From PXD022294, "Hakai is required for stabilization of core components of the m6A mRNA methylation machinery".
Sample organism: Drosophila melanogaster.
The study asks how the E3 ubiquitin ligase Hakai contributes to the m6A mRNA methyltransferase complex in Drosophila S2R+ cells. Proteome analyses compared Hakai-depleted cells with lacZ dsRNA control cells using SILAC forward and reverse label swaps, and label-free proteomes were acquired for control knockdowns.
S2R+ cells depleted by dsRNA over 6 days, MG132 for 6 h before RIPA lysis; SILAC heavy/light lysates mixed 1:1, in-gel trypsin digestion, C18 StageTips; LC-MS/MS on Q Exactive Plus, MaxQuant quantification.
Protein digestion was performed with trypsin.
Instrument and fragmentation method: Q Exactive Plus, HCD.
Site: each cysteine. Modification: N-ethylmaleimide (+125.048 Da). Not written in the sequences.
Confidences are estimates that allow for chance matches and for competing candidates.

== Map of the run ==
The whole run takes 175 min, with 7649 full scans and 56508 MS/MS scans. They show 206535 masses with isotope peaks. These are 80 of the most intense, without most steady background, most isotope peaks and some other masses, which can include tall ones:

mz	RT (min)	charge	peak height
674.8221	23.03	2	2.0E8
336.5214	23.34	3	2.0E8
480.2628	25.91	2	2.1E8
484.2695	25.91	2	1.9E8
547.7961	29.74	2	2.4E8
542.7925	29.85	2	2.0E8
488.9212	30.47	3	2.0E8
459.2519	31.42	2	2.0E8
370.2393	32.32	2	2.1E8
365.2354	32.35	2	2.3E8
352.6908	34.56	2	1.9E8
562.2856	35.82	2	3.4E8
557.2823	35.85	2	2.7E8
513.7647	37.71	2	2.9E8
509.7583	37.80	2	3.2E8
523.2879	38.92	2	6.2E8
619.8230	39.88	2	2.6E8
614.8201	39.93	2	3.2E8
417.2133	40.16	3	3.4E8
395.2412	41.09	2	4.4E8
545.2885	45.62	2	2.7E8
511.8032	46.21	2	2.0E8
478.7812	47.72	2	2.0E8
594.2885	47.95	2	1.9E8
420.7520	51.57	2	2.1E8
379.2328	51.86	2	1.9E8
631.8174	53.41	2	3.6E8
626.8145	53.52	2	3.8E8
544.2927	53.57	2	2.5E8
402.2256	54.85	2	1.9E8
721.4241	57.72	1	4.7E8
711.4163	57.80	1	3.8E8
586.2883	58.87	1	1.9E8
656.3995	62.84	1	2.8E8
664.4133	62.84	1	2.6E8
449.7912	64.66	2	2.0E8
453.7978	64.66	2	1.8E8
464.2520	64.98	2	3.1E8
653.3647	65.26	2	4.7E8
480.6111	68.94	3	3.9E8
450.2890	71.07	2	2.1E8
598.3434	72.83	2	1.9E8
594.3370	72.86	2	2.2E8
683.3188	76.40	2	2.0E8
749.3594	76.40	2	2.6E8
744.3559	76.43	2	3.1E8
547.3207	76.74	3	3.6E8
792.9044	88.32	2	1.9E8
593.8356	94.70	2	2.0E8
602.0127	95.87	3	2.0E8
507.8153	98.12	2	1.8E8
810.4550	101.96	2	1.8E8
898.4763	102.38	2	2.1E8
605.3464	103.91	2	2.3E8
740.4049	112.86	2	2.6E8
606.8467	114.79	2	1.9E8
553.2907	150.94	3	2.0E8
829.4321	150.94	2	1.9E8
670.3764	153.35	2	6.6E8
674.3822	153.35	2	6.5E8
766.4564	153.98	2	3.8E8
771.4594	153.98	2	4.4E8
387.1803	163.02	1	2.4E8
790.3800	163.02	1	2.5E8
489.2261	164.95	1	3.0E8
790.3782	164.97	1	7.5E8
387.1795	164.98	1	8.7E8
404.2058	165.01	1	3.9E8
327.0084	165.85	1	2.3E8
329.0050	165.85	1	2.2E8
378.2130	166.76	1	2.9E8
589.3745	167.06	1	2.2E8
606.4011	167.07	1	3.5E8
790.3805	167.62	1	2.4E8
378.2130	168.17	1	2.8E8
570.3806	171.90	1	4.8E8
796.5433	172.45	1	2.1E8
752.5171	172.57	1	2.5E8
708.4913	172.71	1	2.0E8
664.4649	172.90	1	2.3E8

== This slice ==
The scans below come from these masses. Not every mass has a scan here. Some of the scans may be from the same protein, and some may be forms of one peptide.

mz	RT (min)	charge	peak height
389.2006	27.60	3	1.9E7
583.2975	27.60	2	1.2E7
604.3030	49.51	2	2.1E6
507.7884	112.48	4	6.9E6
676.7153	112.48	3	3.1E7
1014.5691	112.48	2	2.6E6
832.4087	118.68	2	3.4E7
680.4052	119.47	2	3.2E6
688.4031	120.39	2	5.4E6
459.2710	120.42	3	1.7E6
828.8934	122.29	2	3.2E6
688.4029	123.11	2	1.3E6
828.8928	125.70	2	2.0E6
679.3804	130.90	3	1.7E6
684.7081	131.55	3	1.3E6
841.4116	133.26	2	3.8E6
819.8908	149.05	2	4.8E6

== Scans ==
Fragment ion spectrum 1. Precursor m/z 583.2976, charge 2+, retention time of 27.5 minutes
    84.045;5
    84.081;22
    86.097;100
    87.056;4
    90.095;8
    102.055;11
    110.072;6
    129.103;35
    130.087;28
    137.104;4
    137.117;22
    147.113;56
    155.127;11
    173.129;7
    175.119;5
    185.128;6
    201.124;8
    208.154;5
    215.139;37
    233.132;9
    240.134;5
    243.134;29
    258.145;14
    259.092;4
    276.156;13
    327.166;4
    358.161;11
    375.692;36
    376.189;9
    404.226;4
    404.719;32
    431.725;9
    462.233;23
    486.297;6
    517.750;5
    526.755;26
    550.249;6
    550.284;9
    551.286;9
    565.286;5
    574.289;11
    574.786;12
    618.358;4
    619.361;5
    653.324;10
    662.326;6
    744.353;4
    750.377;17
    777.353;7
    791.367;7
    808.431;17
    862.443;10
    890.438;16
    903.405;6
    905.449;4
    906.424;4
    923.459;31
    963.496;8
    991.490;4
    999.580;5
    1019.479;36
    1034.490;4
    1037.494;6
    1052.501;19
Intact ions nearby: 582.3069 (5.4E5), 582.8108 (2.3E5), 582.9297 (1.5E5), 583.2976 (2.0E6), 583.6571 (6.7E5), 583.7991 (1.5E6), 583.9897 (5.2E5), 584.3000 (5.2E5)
Peak assignments:
147.113,y1
276.156,y2
808.431,y6
404.719,y6^2
923.459,y7
462.233,y7^2
1052.501,y8
526.755,y8^2
243.134,b2
358.161,b3
791.367,b6
890.438,b7
1019.479,b8
129.103,y1-H2O
130.087,y1-NH3
258.145,y2-H2O
905.449,y7-H2O
906.424,y7-NH3
1034.490,y8-H2O
517.750,y8-H2O^2
215.139,a2
862.443,a7
991.490,a8
574.289,precursor-H2O^2
574.786,precursor-NH3^2
84.045,immonium E-H2O
84.081,immonium K-NH3
86.097,immonium L/I
87.056,immonium N
102.055,immonium E
Leading candidate: IEDYRNVEK
Reliability: 0.99
Other candidates: none
Source protein: T-complex protein 1 subunit theta (CCT8, Q7K3J0)

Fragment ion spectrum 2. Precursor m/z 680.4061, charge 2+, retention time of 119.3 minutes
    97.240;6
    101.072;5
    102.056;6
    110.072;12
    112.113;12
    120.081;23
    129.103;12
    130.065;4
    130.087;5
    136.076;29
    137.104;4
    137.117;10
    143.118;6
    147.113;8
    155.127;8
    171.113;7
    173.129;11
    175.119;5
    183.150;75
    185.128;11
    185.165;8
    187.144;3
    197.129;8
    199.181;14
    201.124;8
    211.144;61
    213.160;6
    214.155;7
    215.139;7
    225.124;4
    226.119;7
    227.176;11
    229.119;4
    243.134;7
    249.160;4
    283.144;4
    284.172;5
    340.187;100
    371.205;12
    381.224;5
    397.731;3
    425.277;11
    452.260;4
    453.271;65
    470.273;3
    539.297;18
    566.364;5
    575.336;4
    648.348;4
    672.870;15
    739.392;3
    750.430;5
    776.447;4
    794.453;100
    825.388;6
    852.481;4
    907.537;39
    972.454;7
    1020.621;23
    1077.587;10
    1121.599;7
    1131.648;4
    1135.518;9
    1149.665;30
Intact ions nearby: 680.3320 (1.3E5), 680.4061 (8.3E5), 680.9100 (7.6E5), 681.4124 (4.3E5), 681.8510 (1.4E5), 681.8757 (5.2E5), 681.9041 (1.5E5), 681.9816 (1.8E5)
Peak assignments:
147.113,y1
284.172,y2
371.205,y3
470.273,y4
794.453,y7
397.731,y7^2
907.537,y8
1020.621,y9
1149.665,y10
575.336,y10^2
211.144,b2
340.187,b3
453.271,b4
129.103,y1-H2O
130.087,y1-NH3
452.260,y4-H2O
776.447,y7-H2O
1131.648,y10-H2O
183.150,a2
425.277,a4
185.165,internal-LV-CO
199.181,internal-IL-CO
213.160,internal-LV
215.139,internal-LE-CO
225.124,internal-LE-H2O
227.176,internal-IL
243.134,internal-LE
648.348,internal-PNLVSH
102.056,immonium E
110.072,immonium H
Leading candidate: (+26.02)-ALEILPNLVSHK
Reliability: 0.85
Other candidates: none
Source protein: T-complex protein 1 subunit theta (CCT8, Q7K3J0)

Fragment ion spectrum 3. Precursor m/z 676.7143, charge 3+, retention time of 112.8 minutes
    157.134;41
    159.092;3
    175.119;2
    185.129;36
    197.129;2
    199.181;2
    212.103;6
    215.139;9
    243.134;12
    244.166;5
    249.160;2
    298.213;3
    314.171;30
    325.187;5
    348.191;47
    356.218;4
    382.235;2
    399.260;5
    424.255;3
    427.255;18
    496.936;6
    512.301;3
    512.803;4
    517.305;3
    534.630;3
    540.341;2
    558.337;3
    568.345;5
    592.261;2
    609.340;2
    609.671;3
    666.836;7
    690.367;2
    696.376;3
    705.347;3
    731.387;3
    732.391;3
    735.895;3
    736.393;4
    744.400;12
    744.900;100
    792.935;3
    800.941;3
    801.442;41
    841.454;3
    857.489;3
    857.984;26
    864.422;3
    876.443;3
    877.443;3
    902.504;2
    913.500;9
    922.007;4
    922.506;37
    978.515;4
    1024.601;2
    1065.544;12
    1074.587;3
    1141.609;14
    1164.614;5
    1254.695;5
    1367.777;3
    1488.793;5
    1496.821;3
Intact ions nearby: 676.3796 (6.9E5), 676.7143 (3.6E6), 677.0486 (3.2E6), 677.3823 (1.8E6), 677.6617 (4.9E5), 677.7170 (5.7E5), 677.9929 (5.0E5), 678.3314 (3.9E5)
Peak assignments:
348.191,y2
592.261,y4
705.347,y5
841.454,y6
978.515,y7
1065.544,y8
1164.614,y9
696.376,y11^2
1488.793,y12
744.900,y12^2
801.442,y13^2
857.984,y14^2
185.129,b2
314.171,b3
427.255,b4
540.341,b5
922.506,b16^2
735.895,y12-H2O^2
736.393,y12-NH3^2
792.935,y13-NH3^2
913.500,b16-H2O^2
157.134,a2
399.260,a4
212.103,internal-PN
215.139,internal-LE-CO
243.134,internal-LE
325.187,internal-LPN
356.218,internal-LEI
424.255,internal-PNLV
Leading candidate: ALEILPNLVSHK(+8.01)IEDYR(+10.01)
Reliability: 0.99
Other candidates: none
Source protein: T-complex protein 1 subunit theta (CCT8, Q7K3J0)

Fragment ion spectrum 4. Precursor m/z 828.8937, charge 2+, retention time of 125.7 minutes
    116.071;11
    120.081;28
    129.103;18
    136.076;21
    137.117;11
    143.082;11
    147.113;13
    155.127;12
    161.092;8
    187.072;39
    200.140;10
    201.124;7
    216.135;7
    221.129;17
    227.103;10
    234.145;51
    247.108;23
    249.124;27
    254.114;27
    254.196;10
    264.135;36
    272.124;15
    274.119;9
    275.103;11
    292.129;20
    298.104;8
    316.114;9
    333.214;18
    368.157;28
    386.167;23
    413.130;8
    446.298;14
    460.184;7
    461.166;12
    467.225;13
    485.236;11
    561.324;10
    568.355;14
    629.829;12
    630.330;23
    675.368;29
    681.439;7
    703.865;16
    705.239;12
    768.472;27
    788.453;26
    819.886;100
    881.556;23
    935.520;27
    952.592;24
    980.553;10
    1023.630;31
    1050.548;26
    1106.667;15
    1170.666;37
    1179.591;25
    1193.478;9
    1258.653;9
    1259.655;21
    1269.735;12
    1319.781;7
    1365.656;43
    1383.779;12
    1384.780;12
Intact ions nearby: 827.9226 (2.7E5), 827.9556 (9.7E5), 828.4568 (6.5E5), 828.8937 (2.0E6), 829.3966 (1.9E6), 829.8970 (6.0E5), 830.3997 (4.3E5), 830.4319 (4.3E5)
Peak assignments:
147.113,y1
234.145,y2
333.214,y3
446.298,y4
561.324,y5
675.368,y6
788.453,y7
935.520,y8
1050.548,y9
1179.591,y10
1365.656,y12
292.129,b2
129.103,y1-H2O
216.135,y2-H2O
274.119,b2-H2O
275.103,b2-NH3
460.184,b4-H2O
461.166,b4-NH3
705.239,b6-NH3
1193.478,b10-H2O
264.135,a2
819.886,precursor-H2O^2
187.072,internal-GQ(+0.98)
298.104,internal-GQ(+0.98)E-H2O
316.114,internal-GQ(+0.98)E
120.081,immonium F
136.076,immonium Y
Leading candidate: QYGQ(+0.98)EDFLNDLVSK
Reliability: 0.98
Other candidates: none
Source protein: T-complex protein 1 subunit theta (CCT8, Q7K3J0)

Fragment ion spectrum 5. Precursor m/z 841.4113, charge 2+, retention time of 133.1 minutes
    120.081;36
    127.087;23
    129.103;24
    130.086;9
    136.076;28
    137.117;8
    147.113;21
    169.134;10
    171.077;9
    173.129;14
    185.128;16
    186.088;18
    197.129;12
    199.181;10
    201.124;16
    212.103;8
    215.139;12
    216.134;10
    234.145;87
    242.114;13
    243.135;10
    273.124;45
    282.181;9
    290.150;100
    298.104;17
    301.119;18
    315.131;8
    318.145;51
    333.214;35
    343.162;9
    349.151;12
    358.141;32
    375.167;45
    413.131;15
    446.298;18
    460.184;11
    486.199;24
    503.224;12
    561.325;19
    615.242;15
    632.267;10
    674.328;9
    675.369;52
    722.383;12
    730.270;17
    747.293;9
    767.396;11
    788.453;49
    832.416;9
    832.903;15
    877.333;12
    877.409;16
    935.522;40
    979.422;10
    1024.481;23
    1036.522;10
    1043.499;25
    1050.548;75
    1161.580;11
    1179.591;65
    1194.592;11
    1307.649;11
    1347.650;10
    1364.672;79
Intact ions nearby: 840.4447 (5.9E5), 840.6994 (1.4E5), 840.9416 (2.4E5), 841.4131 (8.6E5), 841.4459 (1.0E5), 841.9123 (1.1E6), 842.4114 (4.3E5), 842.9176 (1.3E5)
Peak assignments:
147.113,y1
234.145,y2
333.214,y3
446.298,y4
561.325,y5
675.369,y6
788.453,y7
935.522,y8
1050.548,y9
1179.591,y10
1307.649,y11
1364.672,y12
318.145,b2
375.167,b3
503.224,b4
632.267,b5
747.293,b6
129.103,y1-H2O
130.086,y1-NH3
216.134,y2-H2O
1161.580,y10-H2O
1347.650,y12-NH3
674.328,y12-NH3^2
301.119,b2-NH3
358.141,b3-NH3
486.199,b4-NH3
615.242,b5-NH3
730.270,b6-NH3
877.333,b7-NH3
127.087,a1
290.150,a2
832.903,precursor-NH3^2
186.088,internal-GQ
315.131,internal-GQE
343.162,internal-LND
349.151,internal-YGQ
120.081,immonium F
136.076,immonium Y
Leading candidate: (+26.02)-QYGQEDFLNDLVSK
Reliability: 0.35
Other candidates: none
Source protein: T-complex protein 1 subunit theta (CCT8, Q7K3J0), if the peptide is right

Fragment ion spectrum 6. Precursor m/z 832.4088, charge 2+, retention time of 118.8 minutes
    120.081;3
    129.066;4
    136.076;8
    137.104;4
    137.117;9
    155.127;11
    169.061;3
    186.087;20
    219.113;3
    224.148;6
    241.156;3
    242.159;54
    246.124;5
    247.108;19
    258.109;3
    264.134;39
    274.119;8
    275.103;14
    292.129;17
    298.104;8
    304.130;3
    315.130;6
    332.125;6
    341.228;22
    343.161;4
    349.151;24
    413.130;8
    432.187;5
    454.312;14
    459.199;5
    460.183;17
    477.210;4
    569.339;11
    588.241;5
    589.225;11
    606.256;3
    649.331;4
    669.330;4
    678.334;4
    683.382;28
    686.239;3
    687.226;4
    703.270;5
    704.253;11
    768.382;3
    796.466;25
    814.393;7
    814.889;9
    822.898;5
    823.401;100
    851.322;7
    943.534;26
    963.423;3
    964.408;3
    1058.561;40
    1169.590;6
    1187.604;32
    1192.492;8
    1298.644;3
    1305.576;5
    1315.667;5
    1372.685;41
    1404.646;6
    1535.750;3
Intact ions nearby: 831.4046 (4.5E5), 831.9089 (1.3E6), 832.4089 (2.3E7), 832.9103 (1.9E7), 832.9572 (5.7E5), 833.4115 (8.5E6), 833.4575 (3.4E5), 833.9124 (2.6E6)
Peak assignments:
155.127,y1
242.159,y2
341.228,y3
454.312,y4
569.339,y5
683.382,y6
796.466,y7
943.534,y8
1058.561,y9
1187.604,y10
1315.667,y11
1372.685,y12
1535.750,y13
768.382,y13^2
292.129,b2
349.151,b3
477.210,b4
606.256,b5
137.117,y1-H2O
224.148,y2-H2O
1169.590,y10-H2O
1298.644,y11-NH3
649.331,y11-H2O^2
678.334,y12-NH3^2
274.119,b2-H2O
275.103,b2-NH3
332.125,b3-NH3
459.199,b4-H2O
460.183,b4-NH3
588.241,b5-H2O
589.225,b5-NH3
703.270,b6-H2O
704.253,b6-NH3
851.322,b7-NH3
963.423,b8-H2O
964.408,b8-NH3
1192.492,b10-H2O
1305.576,b11-H2O
1404.646,b12-H2O
264.134,a2
823.401,precursor-H2O^2
186.087,internal-GQ
258.109,internal-QE
315.130,internal-GQE
343.161,internal-LND
120.081,immonium F
136.076,immonium Y
Leading candidate: QYGQEDFLNDLVSK(+8.01)
Reliability: 0.99
Other candidates: none
Source protein: T-complex protein 1 subunit theta (CCT8, Q7K3J0)

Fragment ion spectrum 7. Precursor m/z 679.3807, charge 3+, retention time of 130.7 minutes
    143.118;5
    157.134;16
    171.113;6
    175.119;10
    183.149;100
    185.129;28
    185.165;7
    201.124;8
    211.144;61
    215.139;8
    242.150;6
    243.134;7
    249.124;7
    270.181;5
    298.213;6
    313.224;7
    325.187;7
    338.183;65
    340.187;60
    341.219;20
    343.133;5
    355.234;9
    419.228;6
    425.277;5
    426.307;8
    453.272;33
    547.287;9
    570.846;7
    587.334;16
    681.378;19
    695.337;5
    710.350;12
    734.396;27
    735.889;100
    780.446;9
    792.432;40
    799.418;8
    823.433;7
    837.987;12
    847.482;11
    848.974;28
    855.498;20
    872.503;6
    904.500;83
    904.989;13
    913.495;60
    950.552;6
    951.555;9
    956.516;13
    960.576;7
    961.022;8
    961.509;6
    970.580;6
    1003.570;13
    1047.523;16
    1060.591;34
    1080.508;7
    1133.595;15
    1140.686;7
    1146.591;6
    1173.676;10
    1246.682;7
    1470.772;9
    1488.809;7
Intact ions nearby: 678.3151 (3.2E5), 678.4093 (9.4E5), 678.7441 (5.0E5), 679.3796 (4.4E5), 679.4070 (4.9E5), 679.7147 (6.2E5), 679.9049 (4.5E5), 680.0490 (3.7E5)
Relative to scan 2, this peptide measures about 676.32 Da heavier. The peaks in common include scan 2's b2, b3 and b4. Shifted by that mass, divided by the ion's charge: that scan's y1 to 823.433 (y6 here), y3 to 1047.523 (y8 here), y4 to 1146.591 (y9 here), y7 to 1470.772 (y12 here), y7^2 to 735.889 (y12^2 here).
Peak assignments:
175.119,y1
338.183,y2
695.337,y5
823.433,y6
1047.523,y8
1146.591,y9
1470.772,y12
735.889,y12^2
792.432,y13^2
848.974,y14^2
913.495,y15^2
211.144,b2
340.187,b3
453.272,b4
904.989,y15-NH3^2
183.149,a2
425.277,a4
215.139,internal-LE-CO
243.134,internal-LE
325.187,internal-LPN
Leading candidate: (+26.02)-ALEILPNLVSHKIEDYR
Reliability: 0.80
Other candidates: none
Source protein: T-complex protein 1 subunit theta (CCT8, Q7K3J0), if the peptide is right

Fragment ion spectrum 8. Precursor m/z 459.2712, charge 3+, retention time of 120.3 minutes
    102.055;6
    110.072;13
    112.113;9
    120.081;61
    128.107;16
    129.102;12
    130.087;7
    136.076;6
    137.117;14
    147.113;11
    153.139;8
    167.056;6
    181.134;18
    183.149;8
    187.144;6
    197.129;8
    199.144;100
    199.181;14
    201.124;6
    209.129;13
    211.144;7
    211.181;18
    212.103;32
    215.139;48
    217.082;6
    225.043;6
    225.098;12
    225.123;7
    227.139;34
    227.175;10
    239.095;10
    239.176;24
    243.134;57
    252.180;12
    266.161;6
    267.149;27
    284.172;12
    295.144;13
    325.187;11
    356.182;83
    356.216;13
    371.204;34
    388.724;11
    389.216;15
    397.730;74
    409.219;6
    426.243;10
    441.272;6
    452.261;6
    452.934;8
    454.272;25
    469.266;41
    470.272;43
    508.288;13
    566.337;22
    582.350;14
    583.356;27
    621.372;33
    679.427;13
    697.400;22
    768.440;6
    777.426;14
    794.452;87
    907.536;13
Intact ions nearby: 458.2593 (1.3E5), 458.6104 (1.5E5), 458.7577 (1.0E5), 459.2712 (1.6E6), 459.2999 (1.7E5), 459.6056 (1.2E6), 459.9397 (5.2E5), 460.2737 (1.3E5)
Relative to scan 2, the neutral mass is about 15.99 Da heavier. Recurring here: scan 2's y1, y2, y3, y4, y7, y7^2 and y8. Moved by the same mass: that scan's b2 to 227.139, b3 to 356.182, b4 to 469.266.
Peak assignments:
147.113,y1
284.172,y2
371.204,y3
470.272,y4
583.356,y5
697.400,y6
794.452,y7
397.730,y7^2
907.536,y8
454.272,y8^2
227.139,b2
356.182,b3
469.266,b4
582.350,b5
129.102,y1-H2O
130.087,y1-NH3
266.161,y2-H2O
452.261,y4-H2O
777.426,y7-NH3
388.724,y7-H2O^2
389.216,y7-NH3^2
209.129,b2-H2O
199.144,a2
441.272,a4
183.149,internal-LP-CO
199.181,internal-IL-CO
211.144,internal-LP
212.103,internal-PN
215.139,internal-LE-CO
225.098,internal-SH
225.123,internal-LE-H2O
227.175,internal-IL
243.134,internal-LE
325.187,internal-LPN
356.216,internal-LEI
102.055,immonium E
110.072,immonium H
Leading candidate: (+42.01)-ALEILPNLVSHK
Reliability: 0.90
Other candidates: none
Source protein: T-complex protein 1 subunit theta (CCT8, Q7K3J0)

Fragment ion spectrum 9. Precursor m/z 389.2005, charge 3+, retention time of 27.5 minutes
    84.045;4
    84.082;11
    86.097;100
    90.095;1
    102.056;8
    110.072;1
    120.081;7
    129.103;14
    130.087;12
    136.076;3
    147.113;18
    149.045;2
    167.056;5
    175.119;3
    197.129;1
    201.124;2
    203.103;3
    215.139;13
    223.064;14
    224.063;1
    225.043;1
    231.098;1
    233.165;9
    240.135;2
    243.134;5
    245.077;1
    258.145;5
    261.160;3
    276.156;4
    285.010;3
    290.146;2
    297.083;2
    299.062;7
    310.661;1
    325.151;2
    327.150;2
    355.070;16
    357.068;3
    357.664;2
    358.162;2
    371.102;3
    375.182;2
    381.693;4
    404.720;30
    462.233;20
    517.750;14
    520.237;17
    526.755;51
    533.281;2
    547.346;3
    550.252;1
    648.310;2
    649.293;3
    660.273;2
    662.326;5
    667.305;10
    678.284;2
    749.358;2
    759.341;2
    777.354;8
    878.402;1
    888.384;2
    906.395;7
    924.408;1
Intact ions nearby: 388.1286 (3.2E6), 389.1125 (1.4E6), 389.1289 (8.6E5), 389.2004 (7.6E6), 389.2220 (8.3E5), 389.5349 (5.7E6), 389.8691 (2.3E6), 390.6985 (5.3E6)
Same neutral mass as scan 1, at another charge and at about the same time. Recurring here: scan 1's b2, b3, y1, y2, y6^2, y7^2 and y8^2.
Peak assignments:
147.113,y1
276.156,y2
404.720,y6^2
462.233,y7^2
526.755,y8^2
243.134,b2
358.162,b3
129.103,y1-H2O
130.087,y1-NH3
258.145,y2-H2O
517.750,y8-H2O^2
215.139,a2
245.077,internal-ED
533.281,internal-YRNV
84.045,immonium E-H2O
84.082,immonium K-NH3
86.097,immonium L/I
102.056,immonium E
136.076,immonium Y
Leading candidate: IEDYRNVEK
Reliability: 0.98
Other candidates: none
Source protein: T-complex protein 1 subunit theta (CCT8, Q7K3J0)

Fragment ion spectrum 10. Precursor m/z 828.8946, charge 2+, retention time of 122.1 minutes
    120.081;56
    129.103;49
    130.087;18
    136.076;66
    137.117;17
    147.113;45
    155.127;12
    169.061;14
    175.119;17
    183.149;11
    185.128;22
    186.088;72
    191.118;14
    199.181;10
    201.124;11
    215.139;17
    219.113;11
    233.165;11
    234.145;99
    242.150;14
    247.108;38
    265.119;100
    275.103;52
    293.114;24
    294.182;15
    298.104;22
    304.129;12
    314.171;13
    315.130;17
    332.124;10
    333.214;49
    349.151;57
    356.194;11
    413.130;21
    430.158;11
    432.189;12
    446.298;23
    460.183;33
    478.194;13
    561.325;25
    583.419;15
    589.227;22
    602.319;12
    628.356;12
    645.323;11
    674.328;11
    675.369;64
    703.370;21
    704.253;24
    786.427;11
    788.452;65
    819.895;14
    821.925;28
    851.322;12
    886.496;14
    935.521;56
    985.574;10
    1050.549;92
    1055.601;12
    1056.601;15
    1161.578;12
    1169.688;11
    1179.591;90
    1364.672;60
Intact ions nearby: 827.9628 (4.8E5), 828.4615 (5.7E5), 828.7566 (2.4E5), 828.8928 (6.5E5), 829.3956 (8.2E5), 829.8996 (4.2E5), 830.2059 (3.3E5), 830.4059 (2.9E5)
The same precursor as scan 4, but 4 min earlier. A modification may sit on another residue here, which would move the fragments between the two sites. Recurring here: scan 4's y3, y4, y5, y6, y7, y8, y9 and y10.
Peak assignments:
147.113,y1
234.145,y2
333.214,y3
446.298,y4
561.325,y5
675.369,y6
788.452,y7
935.521,y8
1050.549,y9
1179.591,y10
1364.672,y12
293.114,b2
478.194,b4
129.103,y1-H2O
130.087,y1-NH3
1161.578,y10-H2O
645.323,y11-H2O^2
674.328,y12-NH3^2
275.103,b2-H2O
332.124,b3-H2O
460.183,b4-H2O
589.227,b5-H2O
704.253,b6-H2O
851.322,b7-H2O
265.119,a2
186.088,internal-GQ
315.130,internal-GQE
349.151,internal-YGQ
430.158,internal-GQED
120.081,immonium F
136.076,immonium Y
Leading candidate: Q(+0.98)YGQEDFLNDLVSK
Reliability: 0.95
Other candidates: none
Source protein: T-complex protein 1 subunit theta (CCT8, Q7K3J0)

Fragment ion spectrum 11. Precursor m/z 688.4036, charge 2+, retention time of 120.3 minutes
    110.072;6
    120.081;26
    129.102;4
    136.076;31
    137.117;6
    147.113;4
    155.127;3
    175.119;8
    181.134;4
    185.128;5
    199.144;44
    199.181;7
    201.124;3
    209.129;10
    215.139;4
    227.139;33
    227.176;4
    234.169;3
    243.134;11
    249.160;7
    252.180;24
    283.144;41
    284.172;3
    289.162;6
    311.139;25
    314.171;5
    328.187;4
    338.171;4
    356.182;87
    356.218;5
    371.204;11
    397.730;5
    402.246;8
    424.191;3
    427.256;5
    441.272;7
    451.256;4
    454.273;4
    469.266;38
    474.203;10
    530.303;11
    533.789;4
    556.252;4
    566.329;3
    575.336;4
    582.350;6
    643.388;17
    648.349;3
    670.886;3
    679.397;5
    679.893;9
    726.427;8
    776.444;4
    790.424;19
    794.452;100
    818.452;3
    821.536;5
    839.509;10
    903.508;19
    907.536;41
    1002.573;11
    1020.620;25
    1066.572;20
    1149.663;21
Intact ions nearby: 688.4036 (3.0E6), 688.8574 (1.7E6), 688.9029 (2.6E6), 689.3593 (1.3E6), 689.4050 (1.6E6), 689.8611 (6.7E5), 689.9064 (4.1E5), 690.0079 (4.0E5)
The same neutral mass as scan 8, in a different charge state and at about the same time. The peaks in common include that scan's b5, y1, y2, y3, y7, y7^2, y8 and y8^2.
Peak assignments:
147.113,y1
284.172,y2
371.204,y3
794.452,y7
397.730,y7^2
907.536,y8
454.273,y8^2
1020.620,y9
1149.663,y10
575.336,y10^2
227.139,b2
356.182,b3
469.266,b4
582.350,b5
679.397,b6
129.102,y1-H2O
566.329,y5-NH3
776.444,y7-H2O
209.129,b2-H2O
338.171,b3-H2O
451.256,b4-H2O
199.144,a2
328.187,a3
441.272,a4
679.893,precursor-NH3^2
199.181,internal-IL-CO
215.139,internal-LE-CO
227.176,internal-IL
243.134,internal-LE
356.218,internal-LEI
648.349,internal-PNLVSH
110.072,immonium H
Leading candidate: (+42.01)-ALEILPNLVSHK
Reliability: 0.80
Other candidates: none
Source protein: T-complex protein 1 subunit theta (CCT8, Q7K3J0), if the peptide is right

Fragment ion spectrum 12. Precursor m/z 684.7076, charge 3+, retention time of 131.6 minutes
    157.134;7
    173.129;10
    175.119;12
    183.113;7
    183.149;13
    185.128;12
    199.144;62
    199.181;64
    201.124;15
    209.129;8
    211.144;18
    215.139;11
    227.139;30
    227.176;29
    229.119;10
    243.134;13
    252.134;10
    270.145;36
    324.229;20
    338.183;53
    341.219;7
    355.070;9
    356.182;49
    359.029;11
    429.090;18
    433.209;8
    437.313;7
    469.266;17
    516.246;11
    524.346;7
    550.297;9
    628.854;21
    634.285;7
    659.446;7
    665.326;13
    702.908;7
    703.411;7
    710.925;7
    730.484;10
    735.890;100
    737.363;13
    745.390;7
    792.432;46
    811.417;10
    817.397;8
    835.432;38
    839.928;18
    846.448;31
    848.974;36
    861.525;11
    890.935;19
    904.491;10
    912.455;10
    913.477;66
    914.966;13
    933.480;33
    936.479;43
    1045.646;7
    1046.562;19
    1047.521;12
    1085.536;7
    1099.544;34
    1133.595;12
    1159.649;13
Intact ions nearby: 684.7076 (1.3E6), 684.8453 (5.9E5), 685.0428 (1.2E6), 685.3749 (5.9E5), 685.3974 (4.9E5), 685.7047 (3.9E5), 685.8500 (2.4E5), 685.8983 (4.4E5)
Peak assignments:
175.119,y1
338.183,y2
1047.521,y8
735.890,y12^2
792.432,y13^2
848.974,y14^2
227.139,b2
356.182,b3
469.266,b4
904.491,y15-H2O^2
209.129,b2-H2O
199.144,a2
324.229,internal-ILP
Leading candidate: (+42.01)-ALEILPNLVSHKIEDYR
Reliability: 0.35
Other candidates: none
Source protein: T-complex protein 1 subunit theta (CCT8, Q7K3J0), if the peptide is right

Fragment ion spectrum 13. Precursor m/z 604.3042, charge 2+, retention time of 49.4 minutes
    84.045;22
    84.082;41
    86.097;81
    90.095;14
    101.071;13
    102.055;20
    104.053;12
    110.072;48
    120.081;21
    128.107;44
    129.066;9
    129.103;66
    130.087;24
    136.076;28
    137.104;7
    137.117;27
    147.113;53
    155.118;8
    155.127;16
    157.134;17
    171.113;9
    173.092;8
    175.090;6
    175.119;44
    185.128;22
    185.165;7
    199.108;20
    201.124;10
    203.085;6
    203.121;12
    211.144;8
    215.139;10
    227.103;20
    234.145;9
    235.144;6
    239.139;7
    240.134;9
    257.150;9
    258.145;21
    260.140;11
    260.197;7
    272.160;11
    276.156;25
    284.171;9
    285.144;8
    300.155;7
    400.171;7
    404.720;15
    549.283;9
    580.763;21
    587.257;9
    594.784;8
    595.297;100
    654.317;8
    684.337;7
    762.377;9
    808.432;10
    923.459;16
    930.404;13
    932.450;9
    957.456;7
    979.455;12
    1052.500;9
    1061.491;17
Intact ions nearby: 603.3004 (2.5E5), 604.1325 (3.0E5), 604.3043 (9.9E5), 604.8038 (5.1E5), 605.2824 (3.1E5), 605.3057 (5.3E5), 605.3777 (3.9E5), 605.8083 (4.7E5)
Compared with scan 1, the neutral mass is about 42.01 Da heavier. Shared peaks include scan 1's y1, y2, y6, y6^2, y7 and y8. Moved by the same mass: scan 1's b2 to 285.144, b3 to 400.171, b7 to 932.450, b8 to 1061.491.
Peak assignments:
147.113,y1
276.156,y2
808.432,y6
404.720,y6^2
923.459,y7
1052.500,y8
285.144,b2
400.171,b3
932.450,b7
1061.491,b8
129.103,y1-H2O
130.087,y1-NH3
258.145,y2-H2O
128.107,a1
257.150,a2
595.297,precursor-H2O^2
84.045,immonium E-H2O
84.082,immonium K-NH3
86.097,immonium L/I
102.055,immonium E
136.076,immonium Y
Leading candidate: (+42.01)-IEDYRNVEK
Reliability: 0.90
Other candidates: none
Source protein: T-complex protein 1 subunit theta (CCT8, Q7K3J0)

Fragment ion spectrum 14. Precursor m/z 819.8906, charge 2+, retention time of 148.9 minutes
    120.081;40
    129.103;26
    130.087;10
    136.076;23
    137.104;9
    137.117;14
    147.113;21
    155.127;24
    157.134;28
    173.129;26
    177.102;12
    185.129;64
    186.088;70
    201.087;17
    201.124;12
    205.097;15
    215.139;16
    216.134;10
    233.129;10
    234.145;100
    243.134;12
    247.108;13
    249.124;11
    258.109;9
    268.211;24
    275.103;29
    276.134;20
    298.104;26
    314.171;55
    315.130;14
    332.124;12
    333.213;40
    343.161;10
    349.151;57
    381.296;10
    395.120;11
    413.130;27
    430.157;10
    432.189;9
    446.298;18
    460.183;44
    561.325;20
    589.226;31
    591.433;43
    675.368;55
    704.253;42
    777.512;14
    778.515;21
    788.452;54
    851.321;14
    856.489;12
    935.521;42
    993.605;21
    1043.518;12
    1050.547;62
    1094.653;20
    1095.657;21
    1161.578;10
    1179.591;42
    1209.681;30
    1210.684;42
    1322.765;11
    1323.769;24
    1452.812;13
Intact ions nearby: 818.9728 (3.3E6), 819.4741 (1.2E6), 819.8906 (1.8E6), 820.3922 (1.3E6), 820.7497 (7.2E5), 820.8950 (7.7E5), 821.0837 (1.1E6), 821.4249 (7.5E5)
Relative to scan 4, this peptide measures about 18.01 Da lighter. Recurring here: scan 4's y3, y4, y5, y6, y7, y8, y9 and y10.
Peak assignments:
147.113,y1
234.145,y2
333.213,y3
446.298,y4
561.325,y5
675.368,y6
788.452,y7
935.521,y8
1050.547,y9
1179.591,y10
275.103,b2
332.124,b3
460.183,b4
589.226,b5
704.253,b6
851.321,b7
129.103,y1-H2O
130.087,y1-NH3
216.134,y2-H2O
1161.578,y10-H2O
247.108,a2
432.189,a4
186.088,internal-GQ
258.109,internal-QE
315.130,internal-GQE
343.161,internal-LND
349.151,internal-YGQ
430.157,internal-GQED
120.081,immonium F
136.076,immonium Y
Leading candidate: (-17.03)-QYGQEDFLNDLVSK
Reliability: 0.99
Other candidates: none
Source protein: T-complex protein 1 subunit theta (CCT8, Q7K3J0)

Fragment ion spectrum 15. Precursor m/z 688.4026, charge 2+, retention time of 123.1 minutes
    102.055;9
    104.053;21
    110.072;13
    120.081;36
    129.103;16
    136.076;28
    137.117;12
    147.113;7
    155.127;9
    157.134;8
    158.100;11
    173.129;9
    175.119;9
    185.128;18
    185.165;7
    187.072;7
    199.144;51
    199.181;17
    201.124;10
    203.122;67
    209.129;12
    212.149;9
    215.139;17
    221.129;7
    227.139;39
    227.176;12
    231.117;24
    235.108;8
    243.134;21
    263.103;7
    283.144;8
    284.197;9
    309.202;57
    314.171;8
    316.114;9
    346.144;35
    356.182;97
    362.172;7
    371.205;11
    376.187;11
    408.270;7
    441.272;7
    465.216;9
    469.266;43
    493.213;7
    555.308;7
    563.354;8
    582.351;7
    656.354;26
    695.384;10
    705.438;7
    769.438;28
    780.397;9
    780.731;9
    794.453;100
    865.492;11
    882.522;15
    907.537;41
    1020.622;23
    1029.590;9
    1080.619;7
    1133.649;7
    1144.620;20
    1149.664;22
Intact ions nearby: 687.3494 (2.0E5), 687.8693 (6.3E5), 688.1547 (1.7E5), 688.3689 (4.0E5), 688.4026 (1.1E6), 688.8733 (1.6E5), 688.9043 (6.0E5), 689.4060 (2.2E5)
Same neutral mass as scan 8, at another charge, but 3 min later. Recurring here: scan 8's b2, b3, b4, b5, y1, y3, y7 and y8.
Peak assignments:
147.113,y1
371.205,y3
794.453,y7
907.537,y8
1020.622,y9
1149.664,y10
227.139,b2
356.182,b3
469.266,b4
582.351,b5
129.103,y1-H2O
209.129,b2-H2O
199.144,a2
441.272,a4
102.055,immonium E
110.072,immonium H
Leading candidate: (+42.01)-ALEILPNLVSHK
Reliability: 0.75
Other candidates: none
Source protein: T-complex protein 1 subunit theta (CCT8, Q7K3J0), if the peptide is right

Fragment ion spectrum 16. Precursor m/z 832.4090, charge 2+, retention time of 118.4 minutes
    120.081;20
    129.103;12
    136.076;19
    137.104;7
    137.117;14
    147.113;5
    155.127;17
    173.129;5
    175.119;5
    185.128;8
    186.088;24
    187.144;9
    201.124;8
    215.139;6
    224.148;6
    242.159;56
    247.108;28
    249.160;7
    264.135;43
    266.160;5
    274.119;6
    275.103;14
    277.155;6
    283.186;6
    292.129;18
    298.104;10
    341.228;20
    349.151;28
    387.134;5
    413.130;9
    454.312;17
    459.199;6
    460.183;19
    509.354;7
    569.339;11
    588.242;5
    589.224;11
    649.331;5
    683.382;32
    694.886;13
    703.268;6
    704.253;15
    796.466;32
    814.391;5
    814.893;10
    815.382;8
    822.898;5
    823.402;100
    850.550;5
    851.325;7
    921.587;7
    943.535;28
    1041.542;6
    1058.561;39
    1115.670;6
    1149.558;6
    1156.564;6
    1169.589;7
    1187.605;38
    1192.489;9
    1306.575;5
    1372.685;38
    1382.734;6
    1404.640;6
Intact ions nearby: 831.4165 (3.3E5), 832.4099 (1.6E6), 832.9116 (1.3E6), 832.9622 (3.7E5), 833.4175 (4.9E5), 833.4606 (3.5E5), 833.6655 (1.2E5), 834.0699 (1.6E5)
Same precursor as scan 6 and at about the same time. Shared peaks include that scan's y4, y5, y6, y7, y8, y9, y10 and y12.
Peak assignments:
155.127,y1
242.159,y2
341.228,y3
454.312,y4
569.339,y5
683.382,y6
796.466,y7
943.535,y8
1058.561,y9
1187.605,y10
1372.685,y12
292.129,b2
349.151,b3
137.117,y1-H2O
224.148,y2-H2O
1041.542,y9-NH3
1169.589,y10-H2O
649.331,y11-H2O^2
274.119,b2-H2O
275.103,b2-NH3
459.199,b4-H2O
460.183,b4-NH3
588.242,b5-H2O
589.224,b5-NH3
703.268,b6-H2O
704.253,b6-NH3
851.325,b7-NH3
1192.489,b10-H2O
1404.640,b12-H2O
264.135,a2
823.402,precursor-H2O^2
186.088,internal-GQ
120.081,immonium F
136.076,immonium Y
Leading candidate: QYGQEDFLNDLVSK(+8.01)
Reliability: 0.99
Other candidates: none
Source protein: T-complex protein 1 subunit theta (CCT8, Q7K3J0)

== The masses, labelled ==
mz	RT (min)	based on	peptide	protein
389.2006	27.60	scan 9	IEDYRNVEK	CCT8
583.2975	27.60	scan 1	IEDYRNVEK	CCT8
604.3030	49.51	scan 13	(+42.01)-IEDYRNVEK	CCT8
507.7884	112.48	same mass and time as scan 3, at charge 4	ALEILPNLVSHK(+8.01)IEDYR(+10.01)	CCT8
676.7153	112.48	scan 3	ALEILPNLVSHK(+8.01)IEDYR(+10.01)	CCT8
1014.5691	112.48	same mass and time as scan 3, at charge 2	ALEILPNLVSHK(+8.01)IEDYR(+10.01)	CCT8
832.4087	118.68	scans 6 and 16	QYGQEDFLNDLVSK(+8.01)	CCT8
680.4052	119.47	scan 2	(+26.02)-ALEILPNLVSHK	CCT8
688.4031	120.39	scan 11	(+42.01)-ALEILPNLVSHK (uncertain)	CCT8, if the peptide is right
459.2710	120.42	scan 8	(+42.01)-ALEILPNLVSHK	CCT8
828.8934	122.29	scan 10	Q(+0.98)YGQEDFLNDLVSK	CCT8
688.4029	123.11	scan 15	(+42.01)-ALEILPNLVSHK (uncertain)	CCT8, if the peptide is right
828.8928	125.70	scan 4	QYGQ(+0.98)EDFLNDLVSK	CCT8
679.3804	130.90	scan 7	(+26.02)-ALEILPNLVSHKIEDYR (uncertain)	CCT8, if the peptide is right
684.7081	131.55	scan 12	(+42.01)-ALEILPNLVSHKIEDYR (only a guess)	CCT8, if the peptide is right
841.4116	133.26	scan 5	(+26.02)-QYGQEDFLNDLVSK (only a guess)	CCT8, if the peptide is right
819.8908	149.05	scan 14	(-17.03)-QYGQEDFLNDLVSK	CCT8

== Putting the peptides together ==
- Scans 1, 2, 3, 4, 6, 8, 9, 10, 13, 14 and 16: 4 peptides of T-complex protein 1 subunit theta (CCT8, Q7K3J0). These scans cover residues 139-159 and 172-185 of its 546 residues. Scans 5, 7, 11, 12 and 15 may belong here too.